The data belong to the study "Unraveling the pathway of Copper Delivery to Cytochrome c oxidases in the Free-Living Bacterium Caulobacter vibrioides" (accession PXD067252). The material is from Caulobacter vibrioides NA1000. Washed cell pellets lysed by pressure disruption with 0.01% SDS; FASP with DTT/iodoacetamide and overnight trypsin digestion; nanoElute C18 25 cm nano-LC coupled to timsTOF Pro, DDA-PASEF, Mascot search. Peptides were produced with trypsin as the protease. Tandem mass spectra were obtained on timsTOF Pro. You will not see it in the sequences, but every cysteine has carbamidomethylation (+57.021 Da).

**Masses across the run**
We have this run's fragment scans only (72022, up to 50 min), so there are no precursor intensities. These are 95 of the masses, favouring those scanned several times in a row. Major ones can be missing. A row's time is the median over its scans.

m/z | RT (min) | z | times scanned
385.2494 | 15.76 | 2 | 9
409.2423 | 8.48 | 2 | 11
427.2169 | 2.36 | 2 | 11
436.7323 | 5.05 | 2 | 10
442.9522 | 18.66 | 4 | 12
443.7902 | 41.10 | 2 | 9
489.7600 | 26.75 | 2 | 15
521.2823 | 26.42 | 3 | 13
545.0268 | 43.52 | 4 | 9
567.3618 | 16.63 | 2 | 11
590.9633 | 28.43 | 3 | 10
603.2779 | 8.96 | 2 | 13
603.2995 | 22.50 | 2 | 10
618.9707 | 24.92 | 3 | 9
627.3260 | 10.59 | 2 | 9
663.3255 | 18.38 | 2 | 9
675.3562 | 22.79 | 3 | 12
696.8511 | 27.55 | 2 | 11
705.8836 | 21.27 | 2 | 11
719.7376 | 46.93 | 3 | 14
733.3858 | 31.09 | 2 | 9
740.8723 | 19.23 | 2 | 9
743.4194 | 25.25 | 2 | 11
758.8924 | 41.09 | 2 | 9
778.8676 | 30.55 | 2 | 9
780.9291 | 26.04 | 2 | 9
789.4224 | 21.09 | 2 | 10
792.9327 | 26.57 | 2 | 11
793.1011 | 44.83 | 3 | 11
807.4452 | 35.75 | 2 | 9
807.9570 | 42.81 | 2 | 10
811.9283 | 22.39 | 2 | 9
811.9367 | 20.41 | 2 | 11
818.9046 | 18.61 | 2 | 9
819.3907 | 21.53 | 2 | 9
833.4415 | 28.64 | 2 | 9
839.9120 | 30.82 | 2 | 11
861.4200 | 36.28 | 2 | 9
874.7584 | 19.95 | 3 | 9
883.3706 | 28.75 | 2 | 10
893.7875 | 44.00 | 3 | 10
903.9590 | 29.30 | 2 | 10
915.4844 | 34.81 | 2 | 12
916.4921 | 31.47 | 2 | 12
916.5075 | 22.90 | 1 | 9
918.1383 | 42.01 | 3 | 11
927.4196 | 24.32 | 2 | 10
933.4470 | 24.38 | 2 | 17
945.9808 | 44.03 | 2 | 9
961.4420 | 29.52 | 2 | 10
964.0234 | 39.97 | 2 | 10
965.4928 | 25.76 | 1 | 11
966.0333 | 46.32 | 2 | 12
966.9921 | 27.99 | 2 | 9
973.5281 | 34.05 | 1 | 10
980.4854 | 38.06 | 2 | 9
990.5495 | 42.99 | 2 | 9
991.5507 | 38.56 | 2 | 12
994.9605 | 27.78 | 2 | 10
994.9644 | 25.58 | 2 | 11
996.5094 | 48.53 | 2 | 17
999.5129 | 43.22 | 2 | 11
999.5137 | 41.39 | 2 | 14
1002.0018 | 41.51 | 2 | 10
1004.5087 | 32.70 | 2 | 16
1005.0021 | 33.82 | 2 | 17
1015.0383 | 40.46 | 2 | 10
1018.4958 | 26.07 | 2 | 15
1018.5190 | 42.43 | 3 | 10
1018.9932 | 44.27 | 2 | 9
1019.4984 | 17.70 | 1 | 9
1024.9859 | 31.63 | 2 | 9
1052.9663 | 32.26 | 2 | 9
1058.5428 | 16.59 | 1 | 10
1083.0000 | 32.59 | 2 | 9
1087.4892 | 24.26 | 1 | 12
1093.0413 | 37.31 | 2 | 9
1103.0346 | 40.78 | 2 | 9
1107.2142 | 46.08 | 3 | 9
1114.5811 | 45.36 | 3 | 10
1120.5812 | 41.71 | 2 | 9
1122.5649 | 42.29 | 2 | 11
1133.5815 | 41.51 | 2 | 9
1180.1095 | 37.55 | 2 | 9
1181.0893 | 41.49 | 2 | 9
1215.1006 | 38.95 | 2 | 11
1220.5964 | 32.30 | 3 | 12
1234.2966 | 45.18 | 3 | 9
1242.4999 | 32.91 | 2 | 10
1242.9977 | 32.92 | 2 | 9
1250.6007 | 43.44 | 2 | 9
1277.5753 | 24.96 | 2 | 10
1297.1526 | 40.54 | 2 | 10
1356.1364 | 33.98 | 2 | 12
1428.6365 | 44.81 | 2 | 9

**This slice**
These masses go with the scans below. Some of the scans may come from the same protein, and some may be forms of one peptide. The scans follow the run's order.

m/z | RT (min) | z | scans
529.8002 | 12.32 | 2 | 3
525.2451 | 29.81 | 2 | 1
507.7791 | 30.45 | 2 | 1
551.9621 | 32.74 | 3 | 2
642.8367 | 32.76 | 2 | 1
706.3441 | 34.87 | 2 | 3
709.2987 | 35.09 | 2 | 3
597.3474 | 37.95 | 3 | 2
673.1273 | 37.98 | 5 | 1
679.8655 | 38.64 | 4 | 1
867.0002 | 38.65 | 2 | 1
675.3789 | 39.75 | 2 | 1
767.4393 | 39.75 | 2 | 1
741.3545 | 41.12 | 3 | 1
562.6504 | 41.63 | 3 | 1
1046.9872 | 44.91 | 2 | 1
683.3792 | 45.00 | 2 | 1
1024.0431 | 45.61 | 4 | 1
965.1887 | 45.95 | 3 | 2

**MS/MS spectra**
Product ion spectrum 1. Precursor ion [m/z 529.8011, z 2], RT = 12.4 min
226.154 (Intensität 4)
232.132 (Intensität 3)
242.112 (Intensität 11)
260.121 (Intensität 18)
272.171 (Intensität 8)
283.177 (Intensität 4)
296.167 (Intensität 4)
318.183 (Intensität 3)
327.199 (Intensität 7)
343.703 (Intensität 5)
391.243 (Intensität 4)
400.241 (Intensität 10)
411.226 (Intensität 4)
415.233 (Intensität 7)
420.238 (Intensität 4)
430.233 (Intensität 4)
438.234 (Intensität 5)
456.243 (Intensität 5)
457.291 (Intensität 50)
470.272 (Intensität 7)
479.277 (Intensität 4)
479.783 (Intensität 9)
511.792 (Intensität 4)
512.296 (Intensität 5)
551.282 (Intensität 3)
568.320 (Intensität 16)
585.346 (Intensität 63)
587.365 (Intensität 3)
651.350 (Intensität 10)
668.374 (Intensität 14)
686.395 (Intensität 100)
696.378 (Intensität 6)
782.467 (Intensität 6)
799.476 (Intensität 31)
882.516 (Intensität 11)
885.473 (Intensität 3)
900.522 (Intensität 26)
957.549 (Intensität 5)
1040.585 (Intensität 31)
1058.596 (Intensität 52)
Possible peptides:
  TGTLTQGKPR	99%
From: P-type Zn(2+) transporter (CCNA_02811, A0A0H3CA19)
Assignments: internal KP = 226.154; a(3) = 232.132; b(3)-H2O = 242.112; b(3) = 260.121; y(2) = 272.171; internal GKP = 283.177; y(6) 2+ = 343.703; y(7)-H2O 2+ = 391.243; y(7) 2+ = 400.241; b(5)-H2O = 456.243; y(4) = 457.291; y(9)-H2O 2+ = 470.272; y(9) 2+ = 479.277; y(5)-NH3 = 568.320; y(5) = 585.346; y(6)-H2O = 668.374; y(6) = 686.395; y(7) = 799.476; y(8)-H2O = 882.516; y(8) = 900.522; y(9) = 957.549; precursor = 1058.596

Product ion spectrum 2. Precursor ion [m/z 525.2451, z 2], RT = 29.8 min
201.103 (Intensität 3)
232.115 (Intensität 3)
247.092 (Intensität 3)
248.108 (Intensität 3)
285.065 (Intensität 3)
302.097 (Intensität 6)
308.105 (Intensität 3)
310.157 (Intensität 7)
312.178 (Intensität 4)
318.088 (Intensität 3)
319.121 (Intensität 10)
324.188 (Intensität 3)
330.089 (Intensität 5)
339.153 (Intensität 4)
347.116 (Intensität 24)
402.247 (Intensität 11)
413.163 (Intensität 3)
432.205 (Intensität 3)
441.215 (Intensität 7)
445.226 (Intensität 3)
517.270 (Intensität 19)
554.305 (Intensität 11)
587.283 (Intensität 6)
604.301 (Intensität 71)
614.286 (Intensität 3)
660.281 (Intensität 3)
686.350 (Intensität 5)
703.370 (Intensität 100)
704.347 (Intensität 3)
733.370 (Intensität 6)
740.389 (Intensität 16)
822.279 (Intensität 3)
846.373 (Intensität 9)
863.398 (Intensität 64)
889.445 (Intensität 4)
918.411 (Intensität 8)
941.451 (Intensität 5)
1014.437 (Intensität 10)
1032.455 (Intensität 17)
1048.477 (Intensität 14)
Possible peptides:
  WCVSDNLR	99%
From: Aspartate-semialdehyde dehydrogenase (asd, A0A0H3C356)
Assignments: a(2) = 319.121; b(2) = 347.116; y(3) = 402.247; y(7) 2+ = 432.205; y(4) = 517.270; y(5) = 604.301; y(6)-NH3 = 686.350; y(6) = 703.370; y(7)-NH3 = 846.373; y(7) = 863.398

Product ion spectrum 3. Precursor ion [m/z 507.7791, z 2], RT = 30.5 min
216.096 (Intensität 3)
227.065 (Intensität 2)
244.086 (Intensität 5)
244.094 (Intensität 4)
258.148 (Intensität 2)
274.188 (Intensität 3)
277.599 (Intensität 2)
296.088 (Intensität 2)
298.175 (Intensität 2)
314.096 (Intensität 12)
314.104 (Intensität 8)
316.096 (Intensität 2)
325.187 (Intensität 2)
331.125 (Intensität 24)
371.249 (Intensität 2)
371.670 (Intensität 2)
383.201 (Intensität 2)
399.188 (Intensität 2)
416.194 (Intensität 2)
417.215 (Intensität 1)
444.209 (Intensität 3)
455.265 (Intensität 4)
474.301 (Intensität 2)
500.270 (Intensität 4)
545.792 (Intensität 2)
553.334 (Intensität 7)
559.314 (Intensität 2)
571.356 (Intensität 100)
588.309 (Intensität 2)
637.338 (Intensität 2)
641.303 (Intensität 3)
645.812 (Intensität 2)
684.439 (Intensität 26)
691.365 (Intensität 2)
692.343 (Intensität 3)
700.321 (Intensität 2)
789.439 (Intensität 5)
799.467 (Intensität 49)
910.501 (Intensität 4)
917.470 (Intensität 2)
Possible peptides:
  SQDLPSIVR	99%
From: Bifunctional protein FolD (folD, B8H4A3)
Assignments: b(2) = 216.096; internal QD = 244.094; y(2) = 274.188; internal LPS = 298.175; b(3)-NH3 = 314.096; b(3) = 331.125; b(4) = 444.209; y(8)-H2O 2+ = 455.265; y(4) = 474.301; y(5) = 571.356; y(6) = 684.439; y(7) = 799.467; y(8)-NH3 = 910.501

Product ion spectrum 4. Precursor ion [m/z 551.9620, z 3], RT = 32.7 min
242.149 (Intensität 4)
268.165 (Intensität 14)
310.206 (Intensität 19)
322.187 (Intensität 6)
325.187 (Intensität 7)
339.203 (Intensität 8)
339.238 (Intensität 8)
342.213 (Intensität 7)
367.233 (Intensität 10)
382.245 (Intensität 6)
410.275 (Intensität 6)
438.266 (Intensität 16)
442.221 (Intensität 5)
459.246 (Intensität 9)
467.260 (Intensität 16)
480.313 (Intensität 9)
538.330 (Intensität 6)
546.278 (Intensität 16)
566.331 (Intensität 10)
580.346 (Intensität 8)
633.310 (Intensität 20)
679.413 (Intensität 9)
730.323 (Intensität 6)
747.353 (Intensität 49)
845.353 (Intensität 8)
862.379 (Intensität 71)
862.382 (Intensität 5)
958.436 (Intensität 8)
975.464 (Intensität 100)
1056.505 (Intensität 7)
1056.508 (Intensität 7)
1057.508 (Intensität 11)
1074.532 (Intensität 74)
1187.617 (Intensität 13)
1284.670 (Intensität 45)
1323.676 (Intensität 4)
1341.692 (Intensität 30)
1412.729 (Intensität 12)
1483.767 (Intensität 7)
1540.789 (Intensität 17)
Possible peptides:
  IGAAGPIVIDNSSHFR	99%
From: Aspartate-semialdehyde dehydrogenase (asd, A0A0H3C356)
Assignments: b(3) = 242.149; internal GPI = 268.165; y(2) = 322.187; internal AGPI = 339.203; internal GPIV = 367.233; y(3)-NH3 = 442.221; y(3) = 459.246; b(6) = 467.260; y(4) = 546.278; b(7) = 580.346; y(5) = 633.310; b(8) = 679.413; y(6)-NH3 = 730.323; y(6) = 747.353; y(7)-NH3 = 845.353; y(7) = 862.379; y(8)-NH3 = 958.436; y(8) = 975.464; y(9)-NH3 = 1057.508; y(9) = 1074.532; y(10) = 1187.617; y(11) = 1284.670; y(12)-H2O = 1323.676; y(12) = 1341.692; y(13) = 1412.729; y(14) = 1483.767; y(15) = 1540.789

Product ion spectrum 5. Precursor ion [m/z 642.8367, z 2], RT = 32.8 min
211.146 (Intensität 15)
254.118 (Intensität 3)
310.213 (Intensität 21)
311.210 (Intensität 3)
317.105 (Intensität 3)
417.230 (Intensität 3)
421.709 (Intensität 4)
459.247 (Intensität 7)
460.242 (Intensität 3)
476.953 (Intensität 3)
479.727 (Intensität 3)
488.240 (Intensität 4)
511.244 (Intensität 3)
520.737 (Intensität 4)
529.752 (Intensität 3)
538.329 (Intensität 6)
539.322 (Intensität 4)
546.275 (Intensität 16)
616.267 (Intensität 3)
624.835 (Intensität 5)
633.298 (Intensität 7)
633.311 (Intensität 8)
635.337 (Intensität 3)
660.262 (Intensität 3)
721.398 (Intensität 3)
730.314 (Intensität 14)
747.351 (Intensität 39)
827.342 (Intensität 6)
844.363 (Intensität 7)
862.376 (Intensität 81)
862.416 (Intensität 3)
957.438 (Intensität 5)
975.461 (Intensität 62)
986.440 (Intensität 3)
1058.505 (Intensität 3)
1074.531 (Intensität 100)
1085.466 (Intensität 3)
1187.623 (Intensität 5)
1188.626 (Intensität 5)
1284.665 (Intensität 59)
Relative to scan 4, this peptide measures about 369.21 Da lighter. Shared peaks include scan 4's y(3), y(4), y(5), y(6), y(7), y(8), y(9) and y(10). Moved by the same mass: scan 4's b(7) to 211.146 (b(2) here), b(8) to 310.213 (b(3) here).
Possible peptides:
  PIVIDNSSHFR	99%
From: Aspartate-semialdehyde dehydrogenase (asd, A0A0H3C356)
Assignments: b(2) = 211.146; b(3) = 310.213; y(3) = 459.247; y(8)-NH3 2+ = 479.727; y(8) 2+ = 488.240; b(5) = 538.329; y(4) = 546.275; y(5) = 633.311; b(6)-NH3 = 635.337; b(7)-H2O = 721.398; y(6)-NH3 = 730.314; y(6) = 747.351; y(7)-H2O = 844.363; y(7) = 862.376; y(8)-H2O = 957.438; y(8) = 975.461; y(9) = 1074.531; y(10) = 1187.623; y(10) isotope = 1188.626; precursor = 1284.665

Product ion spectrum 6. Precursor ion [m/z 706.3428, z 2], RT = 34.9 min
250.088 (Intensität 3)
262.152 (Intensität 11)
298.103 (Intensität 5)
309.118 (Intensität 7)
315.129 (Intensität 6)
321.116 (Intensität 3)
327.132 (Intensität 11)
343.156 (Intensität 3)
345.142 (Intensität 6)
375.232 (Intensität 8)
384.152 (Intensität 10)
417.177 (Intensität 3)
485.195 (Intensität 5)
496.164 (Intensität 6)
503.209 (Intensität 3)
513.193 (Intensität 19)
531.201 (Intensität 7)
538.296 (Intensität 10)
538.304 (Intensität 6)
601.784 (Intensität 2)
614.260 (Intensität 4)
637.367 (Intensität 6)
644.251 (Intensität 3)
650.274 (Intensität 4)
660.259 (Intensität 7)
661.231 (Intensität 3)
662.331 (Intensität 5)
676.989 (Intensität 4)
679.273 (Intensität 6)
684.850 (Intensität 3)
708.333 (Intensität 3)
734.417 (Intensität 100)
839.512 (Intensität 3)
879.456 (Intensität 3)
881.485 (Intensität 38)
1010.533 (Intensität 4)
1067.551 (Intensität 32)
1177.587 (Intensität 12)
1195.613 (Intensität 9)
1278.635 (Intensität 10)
Possible peptides:
  ESQGEFPVYISR	99%
From: Aspartate-semialdehyde dehydrogenase (asd, A0A0H3C356)
Assignments: y(2) = 262.152; internal QGE = 315.129; b(3)-H2O = 327.132; b(3) = 345.142; y(3) = 375.232; b(4)-H2O = 384.152; a(5) = 503.209; b(5)-H2O = 513.193; b(5) = 531.201; y(4) = 538.296; y(5) = 637.367; b(6)-H2O = 660.259; y(6) = 734.417; y(7) = 881.485; y(8) = 1010.533; y(9) = 1067.551; y(10)-H2O = 1177.587; y(10) = 1195.613

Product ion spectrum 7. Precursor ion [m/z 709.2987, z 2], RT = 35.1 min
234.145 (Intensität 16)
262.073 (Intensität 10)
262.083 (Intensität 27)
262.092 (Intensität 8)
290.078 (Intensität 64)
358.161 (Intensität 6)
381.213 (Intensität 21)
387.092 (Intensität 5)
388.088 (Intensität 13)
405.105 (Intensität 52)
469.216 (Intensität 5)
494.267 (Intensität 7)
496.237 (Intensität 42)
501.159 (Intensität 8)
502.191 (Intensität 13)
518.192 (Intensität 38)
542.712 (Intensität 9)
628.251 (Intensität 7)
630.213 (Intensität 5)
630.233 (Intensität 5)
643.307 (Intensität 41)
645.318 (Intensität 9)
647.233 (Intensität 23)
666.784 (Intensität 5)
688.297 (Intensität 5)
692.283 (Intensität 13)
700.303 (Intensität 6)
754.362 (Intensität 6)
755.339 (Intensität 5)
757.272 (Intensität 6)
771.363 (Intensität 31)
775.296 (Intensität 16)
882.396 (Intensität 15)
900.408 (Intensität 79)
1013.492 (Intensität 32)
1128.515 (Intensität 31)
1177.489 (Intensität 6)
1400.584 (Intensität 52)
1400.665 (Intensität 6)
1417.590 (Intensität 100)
Possible peptides:
  CEDLEQFDFSK	99%
From: Aspartate-semialdehyde dehydrogenase (asd, A0A0H3C356)
Assignments: y(2) = 234.145; a(2) = 262.083; b(2) = 290.078; internal EDL = 358.161; y(3) = 381.213; b(3)-H2O = 387.092; b(3) = 405.105; y(4) = 496.237; b(4) = 518.192; y(5) = 643.307; b(5) = 647.233; precursor-H2O 2+ = 700.303; b(6)-H2O = 757.272; y(6) = 771.363; b(6) = 775.296; y(7)-H2O = 882.396; y(7) = 900.408; y(8) = 1013.492; y(9) = 1128.515; precursor = 1417.590

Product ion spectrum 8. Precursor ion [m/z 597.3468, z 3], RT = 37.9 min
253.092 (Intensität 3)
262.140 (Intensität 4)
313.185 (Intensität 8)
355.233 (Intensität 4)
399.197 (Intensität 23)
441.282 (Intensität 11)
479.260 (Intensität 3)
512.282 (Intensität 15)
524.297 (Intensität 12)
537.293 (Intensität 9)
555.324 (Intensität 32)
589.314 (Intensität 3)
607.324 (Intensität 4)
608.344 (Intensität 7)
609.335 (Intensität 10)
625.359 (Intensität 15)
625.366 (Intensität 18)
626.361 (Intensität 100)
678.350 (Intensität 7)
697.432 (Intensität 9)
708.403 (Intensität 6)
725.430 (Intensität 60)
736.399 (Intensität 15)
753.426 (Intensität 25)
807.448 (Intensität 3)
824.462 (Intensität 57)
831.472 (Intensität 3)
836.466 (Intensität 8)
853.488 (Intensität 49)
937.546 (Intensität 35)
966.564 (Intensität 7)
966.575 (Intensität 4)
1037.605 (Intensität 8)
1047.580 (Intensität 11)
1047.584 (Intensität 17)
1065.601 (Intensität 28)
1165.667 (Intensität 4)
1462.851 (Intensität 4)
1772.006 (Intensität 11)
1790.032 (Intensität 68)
Possible peptides:
  KGAALNAVQIAQLLHDK	99%
From: Aspartate-semialdehyde dehydrogenase (asd, A0A0H3C356)
Assignments: internal HD = 253.092; y(2) = 262.140; y(5) 2+ = 313.185; internal QLL = 355.233; y(3) = 399.197; b(5) = 441.282; internal LLHD = 479.260; y(4) = 512.282; y(9)-H2O 2+ = 524.297; b(6) = 555.324; b(7)-NH3 = 609.335; y(5) = 625.366; b(7) = 626.361; a(8) = 697.432; b(8)-NH3 = 708.403; b(8) = 725.430; y(6)-NH3 = 736.399; y(6) = 753.426; y(7) = 824.462; y(16) 2+ = 831.472; b(9)-NH3 = 836.466; b(9) = 853.488; y(8) = 937.546; b(10) = 966.575; b(11) = 1037.605; y(9)-H2O = 1047.584; y(9) = 1065.601; b(12) = 1165.667; precursor = 1790.032

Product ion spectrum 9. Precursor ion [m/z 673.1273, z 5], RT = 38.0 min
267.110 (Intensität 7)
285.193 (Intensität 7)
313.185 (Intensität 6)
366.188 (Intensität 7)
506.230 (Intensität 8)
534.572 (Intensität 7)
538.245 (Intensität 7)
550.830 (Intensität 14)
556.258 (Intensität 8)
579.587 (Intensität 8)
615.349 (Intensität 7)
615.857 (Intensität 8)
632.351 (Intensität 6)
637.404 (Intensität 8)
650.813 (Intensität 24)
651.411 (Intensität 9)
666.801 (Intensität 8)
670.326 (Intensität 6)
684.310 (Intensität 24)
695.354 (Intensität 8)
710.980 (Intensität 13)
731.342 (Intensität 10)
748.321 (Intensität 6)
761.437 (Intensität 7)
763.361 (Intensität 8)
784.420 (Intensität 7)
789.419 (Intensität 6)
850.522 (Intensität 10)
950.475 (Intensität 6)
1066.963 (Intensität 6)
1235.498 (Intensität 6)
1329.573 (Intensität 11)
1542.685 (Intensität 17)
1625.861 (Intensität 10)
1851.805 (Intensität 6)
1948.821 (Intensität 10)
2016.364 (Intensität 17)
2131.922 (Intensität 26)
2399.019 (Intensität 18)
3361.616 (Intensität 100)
Possible peptides:
  AAGIKPLQALHEPSPDHGPNTGQHSHEGDHAR	90%
From: P-type Zn(2+) transporter (CCNA_02811, A0A0H3CA19)
Assignments: a(4) = 285.193; b(4) = 313.185; y(3)-NH3 = 366.188; y(5)-NH3 = 538.245; b(11) 2+ = 550.830; y(16) 3+ = 579.587; b(12) 2+ = 615.349; b(7) = 651.411; y(6) = 684.310; b(9) = 850.522; b(19)-NH3 2+ = 950.475; y(20) 2+ = 1066.963; y(14) = 1542.685; b(16) = 1625.861; y(17) = 1851.805; y(18) = 1948.821; y(22) = 2399.019; precursor = 3361.616

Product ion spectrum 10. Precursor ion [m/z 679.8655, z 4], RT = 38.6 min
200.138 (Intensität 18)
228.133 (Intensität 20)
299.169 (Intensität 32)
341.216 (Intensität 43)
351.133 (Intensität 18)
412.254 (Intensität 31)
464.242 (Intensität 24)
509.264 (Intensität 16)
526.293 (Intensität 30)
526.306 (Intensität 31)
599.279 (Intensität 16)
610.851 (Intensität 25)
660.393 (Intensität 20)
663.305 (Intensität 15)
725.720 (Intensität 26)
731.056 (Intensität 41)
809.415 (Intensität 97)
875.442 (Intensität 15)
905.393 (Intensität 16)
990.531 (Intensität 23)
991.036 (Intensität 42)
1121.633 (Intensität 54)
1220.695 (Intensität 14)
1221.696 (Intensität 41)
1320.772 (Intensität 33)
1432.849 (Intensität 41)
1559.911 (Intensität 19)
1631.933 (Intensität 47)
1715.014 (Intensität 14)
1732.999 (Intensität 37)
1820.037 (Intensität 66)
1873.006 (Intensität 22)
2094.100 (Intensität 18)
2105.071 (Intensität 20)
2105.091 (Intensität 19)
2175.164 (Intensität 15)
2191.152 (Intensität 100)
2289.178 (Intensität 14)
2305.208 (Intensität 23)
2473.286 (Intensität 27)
Possible peptides:
  NIIANPNCSTAQLVVALKPLHDEAK	99%
From: Aspartate-semialdehyde dehydrogenase (asd, A0A0H3C356)
Assignments: a(2) = 200.138; b(2) = 228.133; internal IAN = 299.169; b(3) = 341.216; b(4) = 412.254; b(5)-NH3 = 509.264; b(5) = 526.293; y(5) = 599.279; y(11) 2+ = 610.851; y(12) 2+ = 660.393; internal PLHDEA = 663.305; y(20) 3+ = 731.056; y(7) = 809.415; y(18) 2+ = 990.531; y(18) 2+ isotope = 991.036; y(10) = 1121.633; y(11) = 1220.695; y(13) = 1432.849; y(15) = 1631.933; y(16)-H2O = 1715.014; y(16) = 1732.999; y(17) = 1820.037; y(19) = 2094.100; y(20) = 2191.152; y(21) = 2305.208

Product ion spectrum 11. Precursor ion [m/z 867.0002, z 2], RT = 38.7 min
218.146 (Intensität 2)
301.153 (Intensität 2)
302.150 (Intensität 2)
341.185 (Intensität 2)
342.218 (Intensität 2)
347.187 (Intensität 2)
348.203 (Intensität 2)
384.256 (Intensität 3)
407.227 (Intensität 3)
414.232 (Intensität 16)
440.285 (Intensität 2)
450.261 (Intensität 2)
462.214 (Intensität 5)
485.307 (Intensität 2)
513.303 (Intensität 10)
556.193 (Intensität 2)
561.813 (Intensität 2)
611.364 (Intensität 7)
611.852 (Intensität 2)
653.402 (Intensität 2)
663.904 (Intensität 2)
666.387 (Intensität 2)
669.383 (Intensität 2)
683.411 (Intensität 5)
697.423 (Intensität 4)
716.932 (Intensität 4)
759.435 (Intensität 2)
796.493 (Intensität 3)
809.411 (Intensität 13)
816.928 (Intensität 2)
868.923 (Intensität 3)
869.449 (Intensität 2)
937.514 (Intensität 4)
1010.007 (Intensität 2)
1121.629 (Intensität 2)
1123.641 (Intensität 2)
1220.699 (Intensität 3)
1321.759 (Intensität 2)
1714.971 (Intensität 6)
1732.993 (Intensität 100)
Against scan 10, this peptide measures about 983.45 Da lighter. Shared peaks include scan 10's y(7), y(10) and y(11).
Possible peptides:
  TAQLVVALKPLHDEAK	99%
From: Aspartate-semialdehyde dehydrogenase (asd, A0A0H3C356)
Assignments: y(2) = 218.146; b(3) = 301.153; y(3) = 347.187; internal PLH = 348.203; b(4) = 414.232; internal QLVV = 440.285; y(4) = 462.214; a(5) = 485.307; b(5) = 513.303; b(7)-NH3 = 666.387; b(7) = 683.411; y(13) 2+ = 716.932; b(8) = 796.493; y(7) = 809.411; y(8) = 937.514; y(10) = 1121.629; y(11) = 1220.699; precursor = 1732.993

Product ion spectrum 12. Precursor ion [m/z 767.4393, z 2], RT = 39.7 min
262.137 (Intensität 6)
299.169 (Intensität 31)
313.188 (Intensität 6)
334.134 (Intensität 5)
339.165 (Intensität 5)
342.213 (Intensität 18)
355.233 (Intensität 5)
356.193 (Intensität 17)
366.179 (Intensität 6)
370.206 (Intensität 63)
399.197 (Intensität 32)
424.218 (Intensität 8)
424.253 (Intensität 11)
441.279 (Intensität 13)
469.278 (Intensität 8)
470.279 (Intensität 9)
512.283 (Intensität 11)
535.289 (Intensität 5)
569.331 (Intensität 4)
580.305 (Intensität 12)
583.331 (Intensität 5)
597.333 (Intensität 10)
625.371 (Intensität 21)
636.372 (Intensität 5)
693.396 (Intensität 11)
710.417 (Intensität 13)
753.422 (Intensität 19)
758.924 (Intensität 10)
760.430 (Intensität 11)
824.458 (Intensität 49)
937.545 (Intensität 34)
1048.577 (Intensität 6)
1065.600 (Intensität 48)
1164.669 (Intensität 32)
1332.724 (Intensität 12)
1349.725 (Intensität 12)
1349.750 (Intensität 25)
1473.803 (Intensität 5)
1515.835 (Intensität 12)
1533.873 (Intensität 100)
Compared with scan 8, the neutral mass is about 256.15 Da lighter. Recurring here: scan 8's y(2), y(3), y(4), y(5), y(6), y(7), y(8) and y(9). Moved by the same mass: scan 8's b(6) to 299.169 (b(3) here), b(7) to 370.206 (b(4) here), b(8) to 469.278 (b(5) here), b(9) to 597.333 (b(6) here), b(10) to 710.417 (b(7) here).
Possible peptides:
  ALNAVQIAQLLHDK	99%
From: Aspartate-semialdehyde dehydrogenase (asd, A0A0H3C356)
Assignments: y(2) = 262.137; b(3) = 299.169; internal QIA = 313.188; a(4) = 342.213; internal QLL = 355.233; b(4) = 370.206; y(3) = 399.197; a(5) = 441.279; b(5) = 469.278; y(4) = 512.283; b(6)-NH3 = 580.305; b(6) = 597.333; y(5) = 625.371; b(7)-NH3 = 693.396; b(7) = 710.417; y(6) = 753.422; precursor-NH3 2+ = 758.924; y(7) = 824.458; y(8) = 937.545; y(9)-NH3 = 1048.577; y(9) = 1065.600; y(10) = 1164.669; y(12)-NH3 = 1332.724; y(12) = 1349.750; precursor = 1533.873

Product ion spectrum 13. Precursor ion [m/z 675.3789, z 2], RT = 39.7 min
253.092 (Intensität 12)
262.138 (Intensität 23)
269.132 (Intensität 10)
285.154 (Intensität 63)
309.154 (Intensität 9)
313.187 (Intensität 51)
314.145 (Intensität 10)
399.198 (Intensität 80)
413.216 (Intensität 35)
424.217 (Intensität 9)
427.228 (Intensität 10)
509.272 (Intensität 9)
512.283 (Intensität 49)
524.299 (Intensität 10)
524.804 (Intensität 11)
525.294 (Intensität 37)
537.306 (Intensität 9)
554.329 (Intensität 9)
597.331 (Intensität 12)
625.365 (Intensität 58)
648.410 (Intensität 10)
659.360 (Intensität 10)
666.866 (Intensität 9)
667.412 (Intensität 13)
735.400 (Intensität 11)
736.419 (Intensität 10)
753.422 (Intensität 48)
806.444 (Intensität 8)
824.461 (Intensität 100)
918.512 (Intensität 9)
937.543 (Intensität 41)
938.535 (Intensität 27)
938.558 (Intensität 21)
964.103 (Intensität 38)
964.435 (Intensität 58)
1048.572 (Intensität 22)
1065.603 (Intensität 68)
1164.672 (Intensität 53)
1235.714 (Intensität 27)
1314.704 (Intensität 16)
Relative to scan 12, the neutral mass is about 184.12 Da lighter. Shared peaks include scan 12's y(3), y(4), y(5), y(6), y(7), y(8), y(9) and y(10). Shifted by that mass: that scan's b(5) to 285.154 (b(3) here), b(6) to 413.216 (b(4) here).
Possible peptides:
  NAVQIAQLLHDK	99%
From: Aspartate-semialdehyde dehydrogenase (asd, A0A0H3C356)
Assignments: internal HD = 253.092; y(2) = 262.138; b(3) = 285.154; internal QIA = 313.187; y(3) = 399.198; b(4) = 413.216; b(5)-NH3 = 509.272; y(4) = 512.283; y(9)-H2O 2+ = 524.299; y(9)-H2O 2+ isotope = 524.804; b(6) = 597.331; y(5) = 625.365; precursor-NH3 2+ = 666.866; y(6) = 753.422; y(7)-H2O = 806.444; y(7) = 824.461; y(8) = 937.543; y(9)-NH3 = 1048.572; y(9) = 1065.603; y(10) = 1164.672; y(11) = 1235.714

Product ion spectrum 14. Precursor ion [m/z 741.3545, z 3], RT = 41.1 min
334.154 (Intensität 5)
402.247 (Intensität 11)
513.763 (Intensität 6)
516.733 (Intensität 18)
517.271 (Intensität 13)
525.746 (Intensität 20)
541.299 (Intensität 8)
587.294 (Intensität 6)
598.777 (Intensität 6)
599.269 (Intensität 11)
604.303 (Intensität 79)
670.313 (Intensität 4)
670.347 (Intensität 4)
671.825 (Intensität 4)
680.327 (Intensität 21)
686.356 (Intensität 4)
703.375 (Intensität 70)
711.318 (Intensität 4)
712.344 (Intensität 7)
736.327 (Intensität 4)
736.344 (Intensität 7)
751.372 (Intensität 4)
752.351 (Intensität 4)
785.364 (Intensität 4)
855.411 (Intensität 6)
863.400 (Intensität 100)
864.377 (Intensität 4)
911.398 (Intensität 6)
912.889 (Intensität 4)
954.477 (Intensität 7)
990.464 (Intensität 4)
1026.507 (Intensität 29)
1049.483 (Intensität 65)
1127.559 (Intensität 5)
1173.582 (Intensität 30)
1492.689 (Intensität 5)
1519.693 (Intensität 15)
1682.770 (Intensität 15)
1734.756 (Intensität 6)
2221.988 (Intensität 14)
Against scan 2, this peptide measures about 1172.57 Da heavier. Shared peaks include scan 2's y(3), y(4), y(5), y(6) and y(7). Shifted by that mass: scan 2's b(2) to 1519.693 (b(13) here).
Possible peptides:
  KDPTVEN[Deamidated]GLAFWCVSDNLR	98%
From: Aspartate-semialdehyde dehydrogenase (asd, A0A0H3C356)
Assignments: internal FW = 334.154; y(3) = 402.247; b(10) 2+ = 513.763; y(8)-NH3 2+ = 516.733; y(4) = 517.271; b(5) = 541.299; b(11) 2+ = 587.294; y(9) 2+ = 598.777; internal PTVEN[Deamidated]G = 599.269; y(5) = 604.303; b(6) = 670.347; b(12)-NH3 2+ = 671.825; b(12) 2+ = 680.327; y(6)-NH3 = 686.356; y(6) = 703.375; b(7) = 785.364; y(7) = 863.400; b(10) = 1026.507; y(8) = 1049.483; b(11) = 1173.582; b(13) = 1519.693

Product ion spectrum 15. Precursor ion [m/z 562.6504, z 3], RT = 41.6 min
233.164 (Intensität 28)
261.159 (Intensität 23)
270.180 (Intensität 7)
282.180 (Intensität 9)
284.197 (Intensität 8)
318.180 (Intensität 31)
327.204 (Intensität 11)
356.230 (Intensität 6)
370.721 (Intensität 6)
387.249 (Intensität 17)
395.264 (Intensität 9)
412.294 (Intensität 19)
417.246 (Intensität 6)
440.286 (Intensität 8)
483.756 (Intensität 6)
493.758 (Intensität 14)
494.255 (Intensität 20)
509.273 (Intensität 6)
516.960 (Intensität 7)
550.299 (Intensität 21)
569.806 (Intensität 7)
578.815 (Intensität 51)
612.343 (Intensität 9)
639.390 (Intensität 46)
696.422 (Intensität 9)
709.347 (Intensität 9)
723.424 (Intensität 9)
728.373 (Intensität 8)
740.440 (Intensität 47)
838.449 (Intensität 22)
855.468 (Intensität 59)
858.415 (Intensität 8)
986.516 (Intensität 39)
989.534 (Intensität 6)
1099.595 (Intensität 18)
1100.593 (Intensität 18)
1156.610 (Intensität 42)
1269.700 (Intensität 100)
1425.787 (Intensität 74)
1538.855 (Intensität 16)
Possible peptides:
  FLGVLGLMDTPRPAAK	99%
From: P-type Zn(2+) transporter (CCNA_02811, A0A0H3CA19)
Assignments: a(2) = 233.164; b(2) = 261.159; internal LGV = 270.180; internal LGL = 284.197; b(3) = 318.180; internal GVLG = 327.204; y(7) 2+ = 370.721; b(4) = 417.246; y(9) 2+ = 493.758; y(10) 2+ = 550.299; y(11)-H2O 2+ = 569.806; y(11) 2+ = 578.815; y(6) = 639.390; y(7)-NH3 = 723.424; y(7) = 740.440; y(8)-NH3 = 838.449; y(8) = 855.468; y(9) = 986.516; y(10) = 1099.595; y(10) isotope = 1100.593; y(11) = 1156.610; y(12) = 1269.700; y(14) = 1425.787; y(15) = 1538.855

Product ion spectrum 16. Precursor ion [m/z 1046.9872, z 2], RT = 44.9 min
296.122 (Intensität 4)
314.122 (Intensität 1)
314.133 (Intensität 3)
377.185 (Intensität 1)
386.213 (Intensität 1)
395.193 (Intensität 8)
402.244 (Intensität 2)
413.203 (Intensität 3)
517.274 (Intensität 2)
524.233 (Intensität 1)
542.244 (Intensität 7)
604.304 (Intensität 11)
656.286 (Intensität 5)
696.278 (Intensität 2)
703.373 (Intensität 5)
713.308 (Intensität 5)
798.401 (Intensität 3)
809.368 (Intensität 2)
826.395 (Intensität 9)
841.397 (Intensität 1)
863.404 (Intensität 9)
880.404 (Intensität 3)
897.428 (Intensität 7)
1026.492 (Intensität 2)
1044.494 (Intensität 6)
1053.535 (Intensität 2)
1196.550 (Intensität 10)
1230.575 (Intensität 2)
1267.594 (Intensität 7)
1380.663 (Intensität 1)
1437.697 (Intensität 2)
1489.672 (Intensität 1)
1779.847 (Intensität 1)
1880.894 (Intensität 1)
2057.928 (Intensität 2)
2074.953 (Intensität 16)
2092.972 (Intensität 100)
Relative to scan 2, the neutral mass is about 1043.48 Da heavier. Recurring here: that scan's y(3), y(4), y(5), y(6) and y(7).
Possible peptides:
  DPTVENGLAFWCVSDNLR	99%
From: Aspartate-semialdehyde dehydrogenase (asd, A0A0H3C356)
Assignments: b(3)-H2O = 296.122; b(3) = 314.133; b(4)-H2O = 395.193; y(3) = 402.244; b(4) = 413.203; y(4) = 517.274; b(5)-H2O = 524.233; b(5) = 542.244; y(5) = 604.304; b(6) = 656.286; b(7)-NH3 = 696.278; y(6) = 703.373; b(7) = 713.308; a(8) = 798.401; b(8)-NH3 = 809.368; b(8) = 826.395; y(7) = 863.404; b(9)-NH3 = 880.404; b(9) = 897.428; b(10)-H2O = 1026.492; b(10) = 1044.494; y(9) = 1196.550; b(11) = 1230.575; y(10) = 1267.594; y(11) = 1380.663; y(12) = 1437.697; b(13) = 1489.672; y(15) = 1779.847; y(16) = 1880.894; precursor = 2092.972

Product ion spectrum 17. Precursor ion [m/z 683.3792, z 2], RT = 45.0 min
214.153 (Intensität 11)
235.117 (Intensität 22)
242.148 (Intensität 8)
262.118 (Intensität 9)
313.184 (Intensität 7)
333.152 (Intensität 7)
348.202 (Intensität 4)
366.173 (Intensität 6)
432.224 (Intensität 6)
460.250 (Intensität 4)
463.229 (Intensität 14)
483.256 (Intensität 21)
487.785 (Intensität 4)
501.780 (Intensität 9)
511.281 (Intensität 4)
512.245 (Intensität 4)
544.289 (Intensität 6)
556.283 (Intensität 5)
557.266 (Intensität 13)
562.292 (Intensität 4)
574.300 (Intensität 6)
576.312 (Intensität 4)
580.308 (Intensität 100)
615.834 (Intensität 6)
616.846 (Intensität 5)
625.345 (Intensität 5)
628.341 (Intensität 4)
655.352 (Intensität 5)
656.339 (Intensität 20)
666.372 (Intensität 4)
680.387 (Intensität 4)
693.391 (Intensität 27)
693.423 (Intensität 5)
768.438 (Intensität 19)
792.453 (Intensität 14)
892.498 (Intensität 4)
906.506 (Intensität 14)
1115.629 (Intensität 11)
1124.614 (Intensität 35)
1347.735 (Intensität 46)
Possible peptides:
  QIAFNVIPHIDV	99%
From: Aspartate-semialdehyde dehydrogenase (asd, A0A0H3C356)
Assignments: a(2) = 214.153; internal PH = 235.117; b(2) = 242.148; internal FN = 262.118; b(3) = 313.184; internal IPH = 348.202; internal HID = 366.173; internal AFNV = 432.224; b(4) = 460.250; internal PHID = 463.229; y(4) = 483.256; b(9)-H2O 2+ = 501.780; b(5)-H2O = 556.283; b(5)-NH3 = 557.266; y(5)-H2O = 562.292; b(5) = 574.300; y(5) = 580.308; b(11)-H2O 2+ = 615.834; b(6)-H2O = 655.352; b(6)-NH3 = 656.339; y(6) = 693.391; b(7)-H2O = 768.438; y(7) = 792.453; y(8) = 906.506; b(10)-H2O = 1115.629; y(10) = 1124.614

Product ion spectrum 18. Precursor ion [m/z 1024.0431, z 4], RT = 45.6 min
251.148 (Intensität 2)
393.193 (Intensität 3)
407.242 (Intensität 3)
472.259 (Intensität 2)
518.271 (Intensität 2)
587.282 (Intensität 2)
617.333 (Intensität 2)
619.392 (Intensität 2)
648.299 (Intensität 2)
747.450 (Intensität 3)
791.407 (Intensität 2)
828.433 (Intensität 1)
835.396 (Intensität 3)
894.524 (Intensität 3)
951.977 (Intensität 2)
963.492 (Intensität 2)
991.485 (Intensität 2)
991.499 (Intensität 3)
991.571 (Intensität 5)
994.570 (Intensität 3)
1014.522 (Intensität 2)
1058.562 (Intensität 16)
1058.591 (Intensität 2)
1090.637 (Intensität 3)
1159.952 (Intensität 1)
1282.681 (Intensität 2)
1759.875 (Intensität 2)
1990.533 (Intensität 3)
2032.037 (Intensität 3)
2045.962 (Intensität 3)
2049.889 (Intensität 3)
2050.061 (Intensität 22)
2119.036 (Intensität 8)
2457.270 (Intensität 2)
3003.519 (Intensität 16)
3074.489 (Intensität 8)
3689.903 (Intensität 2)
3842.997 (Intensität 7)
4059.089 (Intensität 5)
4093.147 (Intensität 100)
Possible peptides:
  IHGVLVQFPVPPHISQMDVVAALSPDKDVDGLTVTNAGR	90%
From: Bifunctional protein FolD (folD, B8H4A3)
Assignments: b(2) = 251.148; b(4) = 407.242; y(5) = 518.271; y(6) = 617.333; b(6) = 619.392; b(7) = 747.450; b(8) = 894.524; b(9) = 991.571; b(10) = 1090.637; y(38) 2+ = 1990.533; y(29) = 3003.519; y(37) = 3842.997; precursor = 4093.147

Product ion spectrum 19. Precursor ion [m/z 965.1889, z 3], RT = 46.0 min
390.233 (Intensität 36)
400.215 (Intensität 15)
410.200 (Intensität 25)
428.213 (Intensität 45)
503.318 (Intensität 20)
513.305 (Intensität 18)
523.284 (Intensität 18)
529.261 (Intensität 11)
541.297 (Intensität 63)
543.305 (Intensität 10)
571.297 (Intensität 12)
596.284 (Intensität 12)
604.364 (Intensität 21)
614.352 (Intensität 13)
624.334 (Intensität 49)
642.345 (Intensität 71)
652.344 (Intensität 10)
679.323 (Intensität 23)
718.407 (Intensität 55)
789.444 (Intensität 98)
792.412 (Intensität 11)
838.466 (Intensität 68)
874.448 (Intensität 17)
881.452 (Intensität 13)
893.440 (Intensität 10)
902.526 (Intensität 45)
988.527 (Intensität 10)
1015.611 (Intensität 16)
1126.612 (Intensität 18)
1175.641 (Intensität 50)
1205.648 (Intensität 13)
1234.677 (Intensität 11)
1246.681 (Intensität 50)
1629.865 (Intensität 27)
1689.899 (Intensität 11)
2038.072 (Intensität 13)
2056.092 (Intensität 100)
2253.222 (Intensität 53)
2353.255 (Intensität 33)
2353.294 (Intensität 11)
Possible peptides:
  EVAGAITPVPGGVGPMTIACLLANTLTAAK	90%
From: Bifunctional protein FolD (folD, B8H4A3)
Assignments: y(4) = 390.233; a(5) = 400.215; b(5)-H2O = 410.200; b(5) = 428.213; y(5) = 503.318; a(6) = 513.305; b(6)-H2O = 523.284; b(6) = 541.297; y(6) = 604.364; a(7) = 614.352; b(7)-H2O = 624.334; b(7) = 642.345; y(7) = 718.407; y(8) = 789.444; b(9) = 838.466; y(9) = 902.526; y(10) = 1015.611; y(23) 2+ = 1126.612; y(11) = 1175.641; b(14) = 1205.648; y(12) = 1246.681; b(18)-H2O = 1629.865; y(21)-H2O = 2038.072; y(21) = 2056.092; y(24) = 2353.255

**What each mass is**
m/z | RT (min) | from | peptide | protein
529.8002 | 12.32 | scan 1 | TGTLTQGKPR | P-type Zn(2+) transporter (A0A0H3CA19)
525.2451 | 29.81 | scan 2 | WCVSDNLR | asd
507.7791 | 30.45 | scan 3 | SQDLPSIVR | folD
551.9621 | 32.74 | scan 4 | IGAAGPIVIDNSSHFR | asd
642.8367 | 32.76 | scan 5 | PIVIDNSSHFR | asd
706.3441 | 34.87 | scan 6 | ESQGEFPVYISR | asd
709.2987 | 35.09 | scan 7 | CEDLEQFDFSK | asd
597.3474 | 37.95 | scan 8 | KGAALNAVQIAQLLHDK | asd
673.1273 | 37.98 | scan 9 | AAGIKPLQALHEPSPDHGPNTGQHSHEGDHAR | P-type Zn(2+) transporter (A0A0H3CA19)
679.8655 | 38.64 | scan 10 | NIIANPNCSTAQLVVALKPLHDEAK | asd
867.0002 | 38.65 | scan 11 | TAQLVVALKPLHDEAK | asd
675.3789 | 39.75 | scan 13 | NAVQIAQLLHDK | asd
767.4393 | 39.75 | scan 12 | ALNAVQIAQLLHDK | asd
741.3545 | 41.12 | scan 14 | KDPTVEN[Deamidated]GLAFWCVSDNLR | asd
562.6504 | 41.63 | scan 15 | FLGVLGLMDTPRPAAK | P-type Zn(2+) transporter (A0A0H3CA19)
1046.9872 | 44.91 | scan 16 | DPTVENGLAFWCVSDNLR | asd
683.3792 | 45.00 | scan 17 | QIAFNVIPHIDV | asd
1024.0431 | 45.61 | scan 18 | IHGVLVQFPVPPHISQMDVVAALSPDKDVDGLTVTNAGR | folD
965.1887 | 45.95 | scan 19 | EVAGAITPVPGGVGPMTIACLLANTLTAAK | folD

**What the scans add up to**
- Scans 1, 9 and 15: 3 peptides of P-type Zn(2+) transporter (CCNA_02811, A0A0H3CA19). These scans cover residues 2-33, 367-376 and 489-504 of its 677 residues.
- Scans 2, 4, 5, 6, 7, 8, 10, 11, 12, 13, 14, 16 and 17: 13 peptides of Aspartate-semialdehyde dehydrogenase (asd, A0A0H3C356). These scans cover residues 54-64, 84-99, 122-146, 190-201, 284-295 and 298-333 of its 342 residues.
- Scans 3, 18 and 19: 3 peptides of Bifunctional protein FolD (folD, B8H4A3). These scans cover residues 93-131, 194-202 and 262-291 of its 297 residues.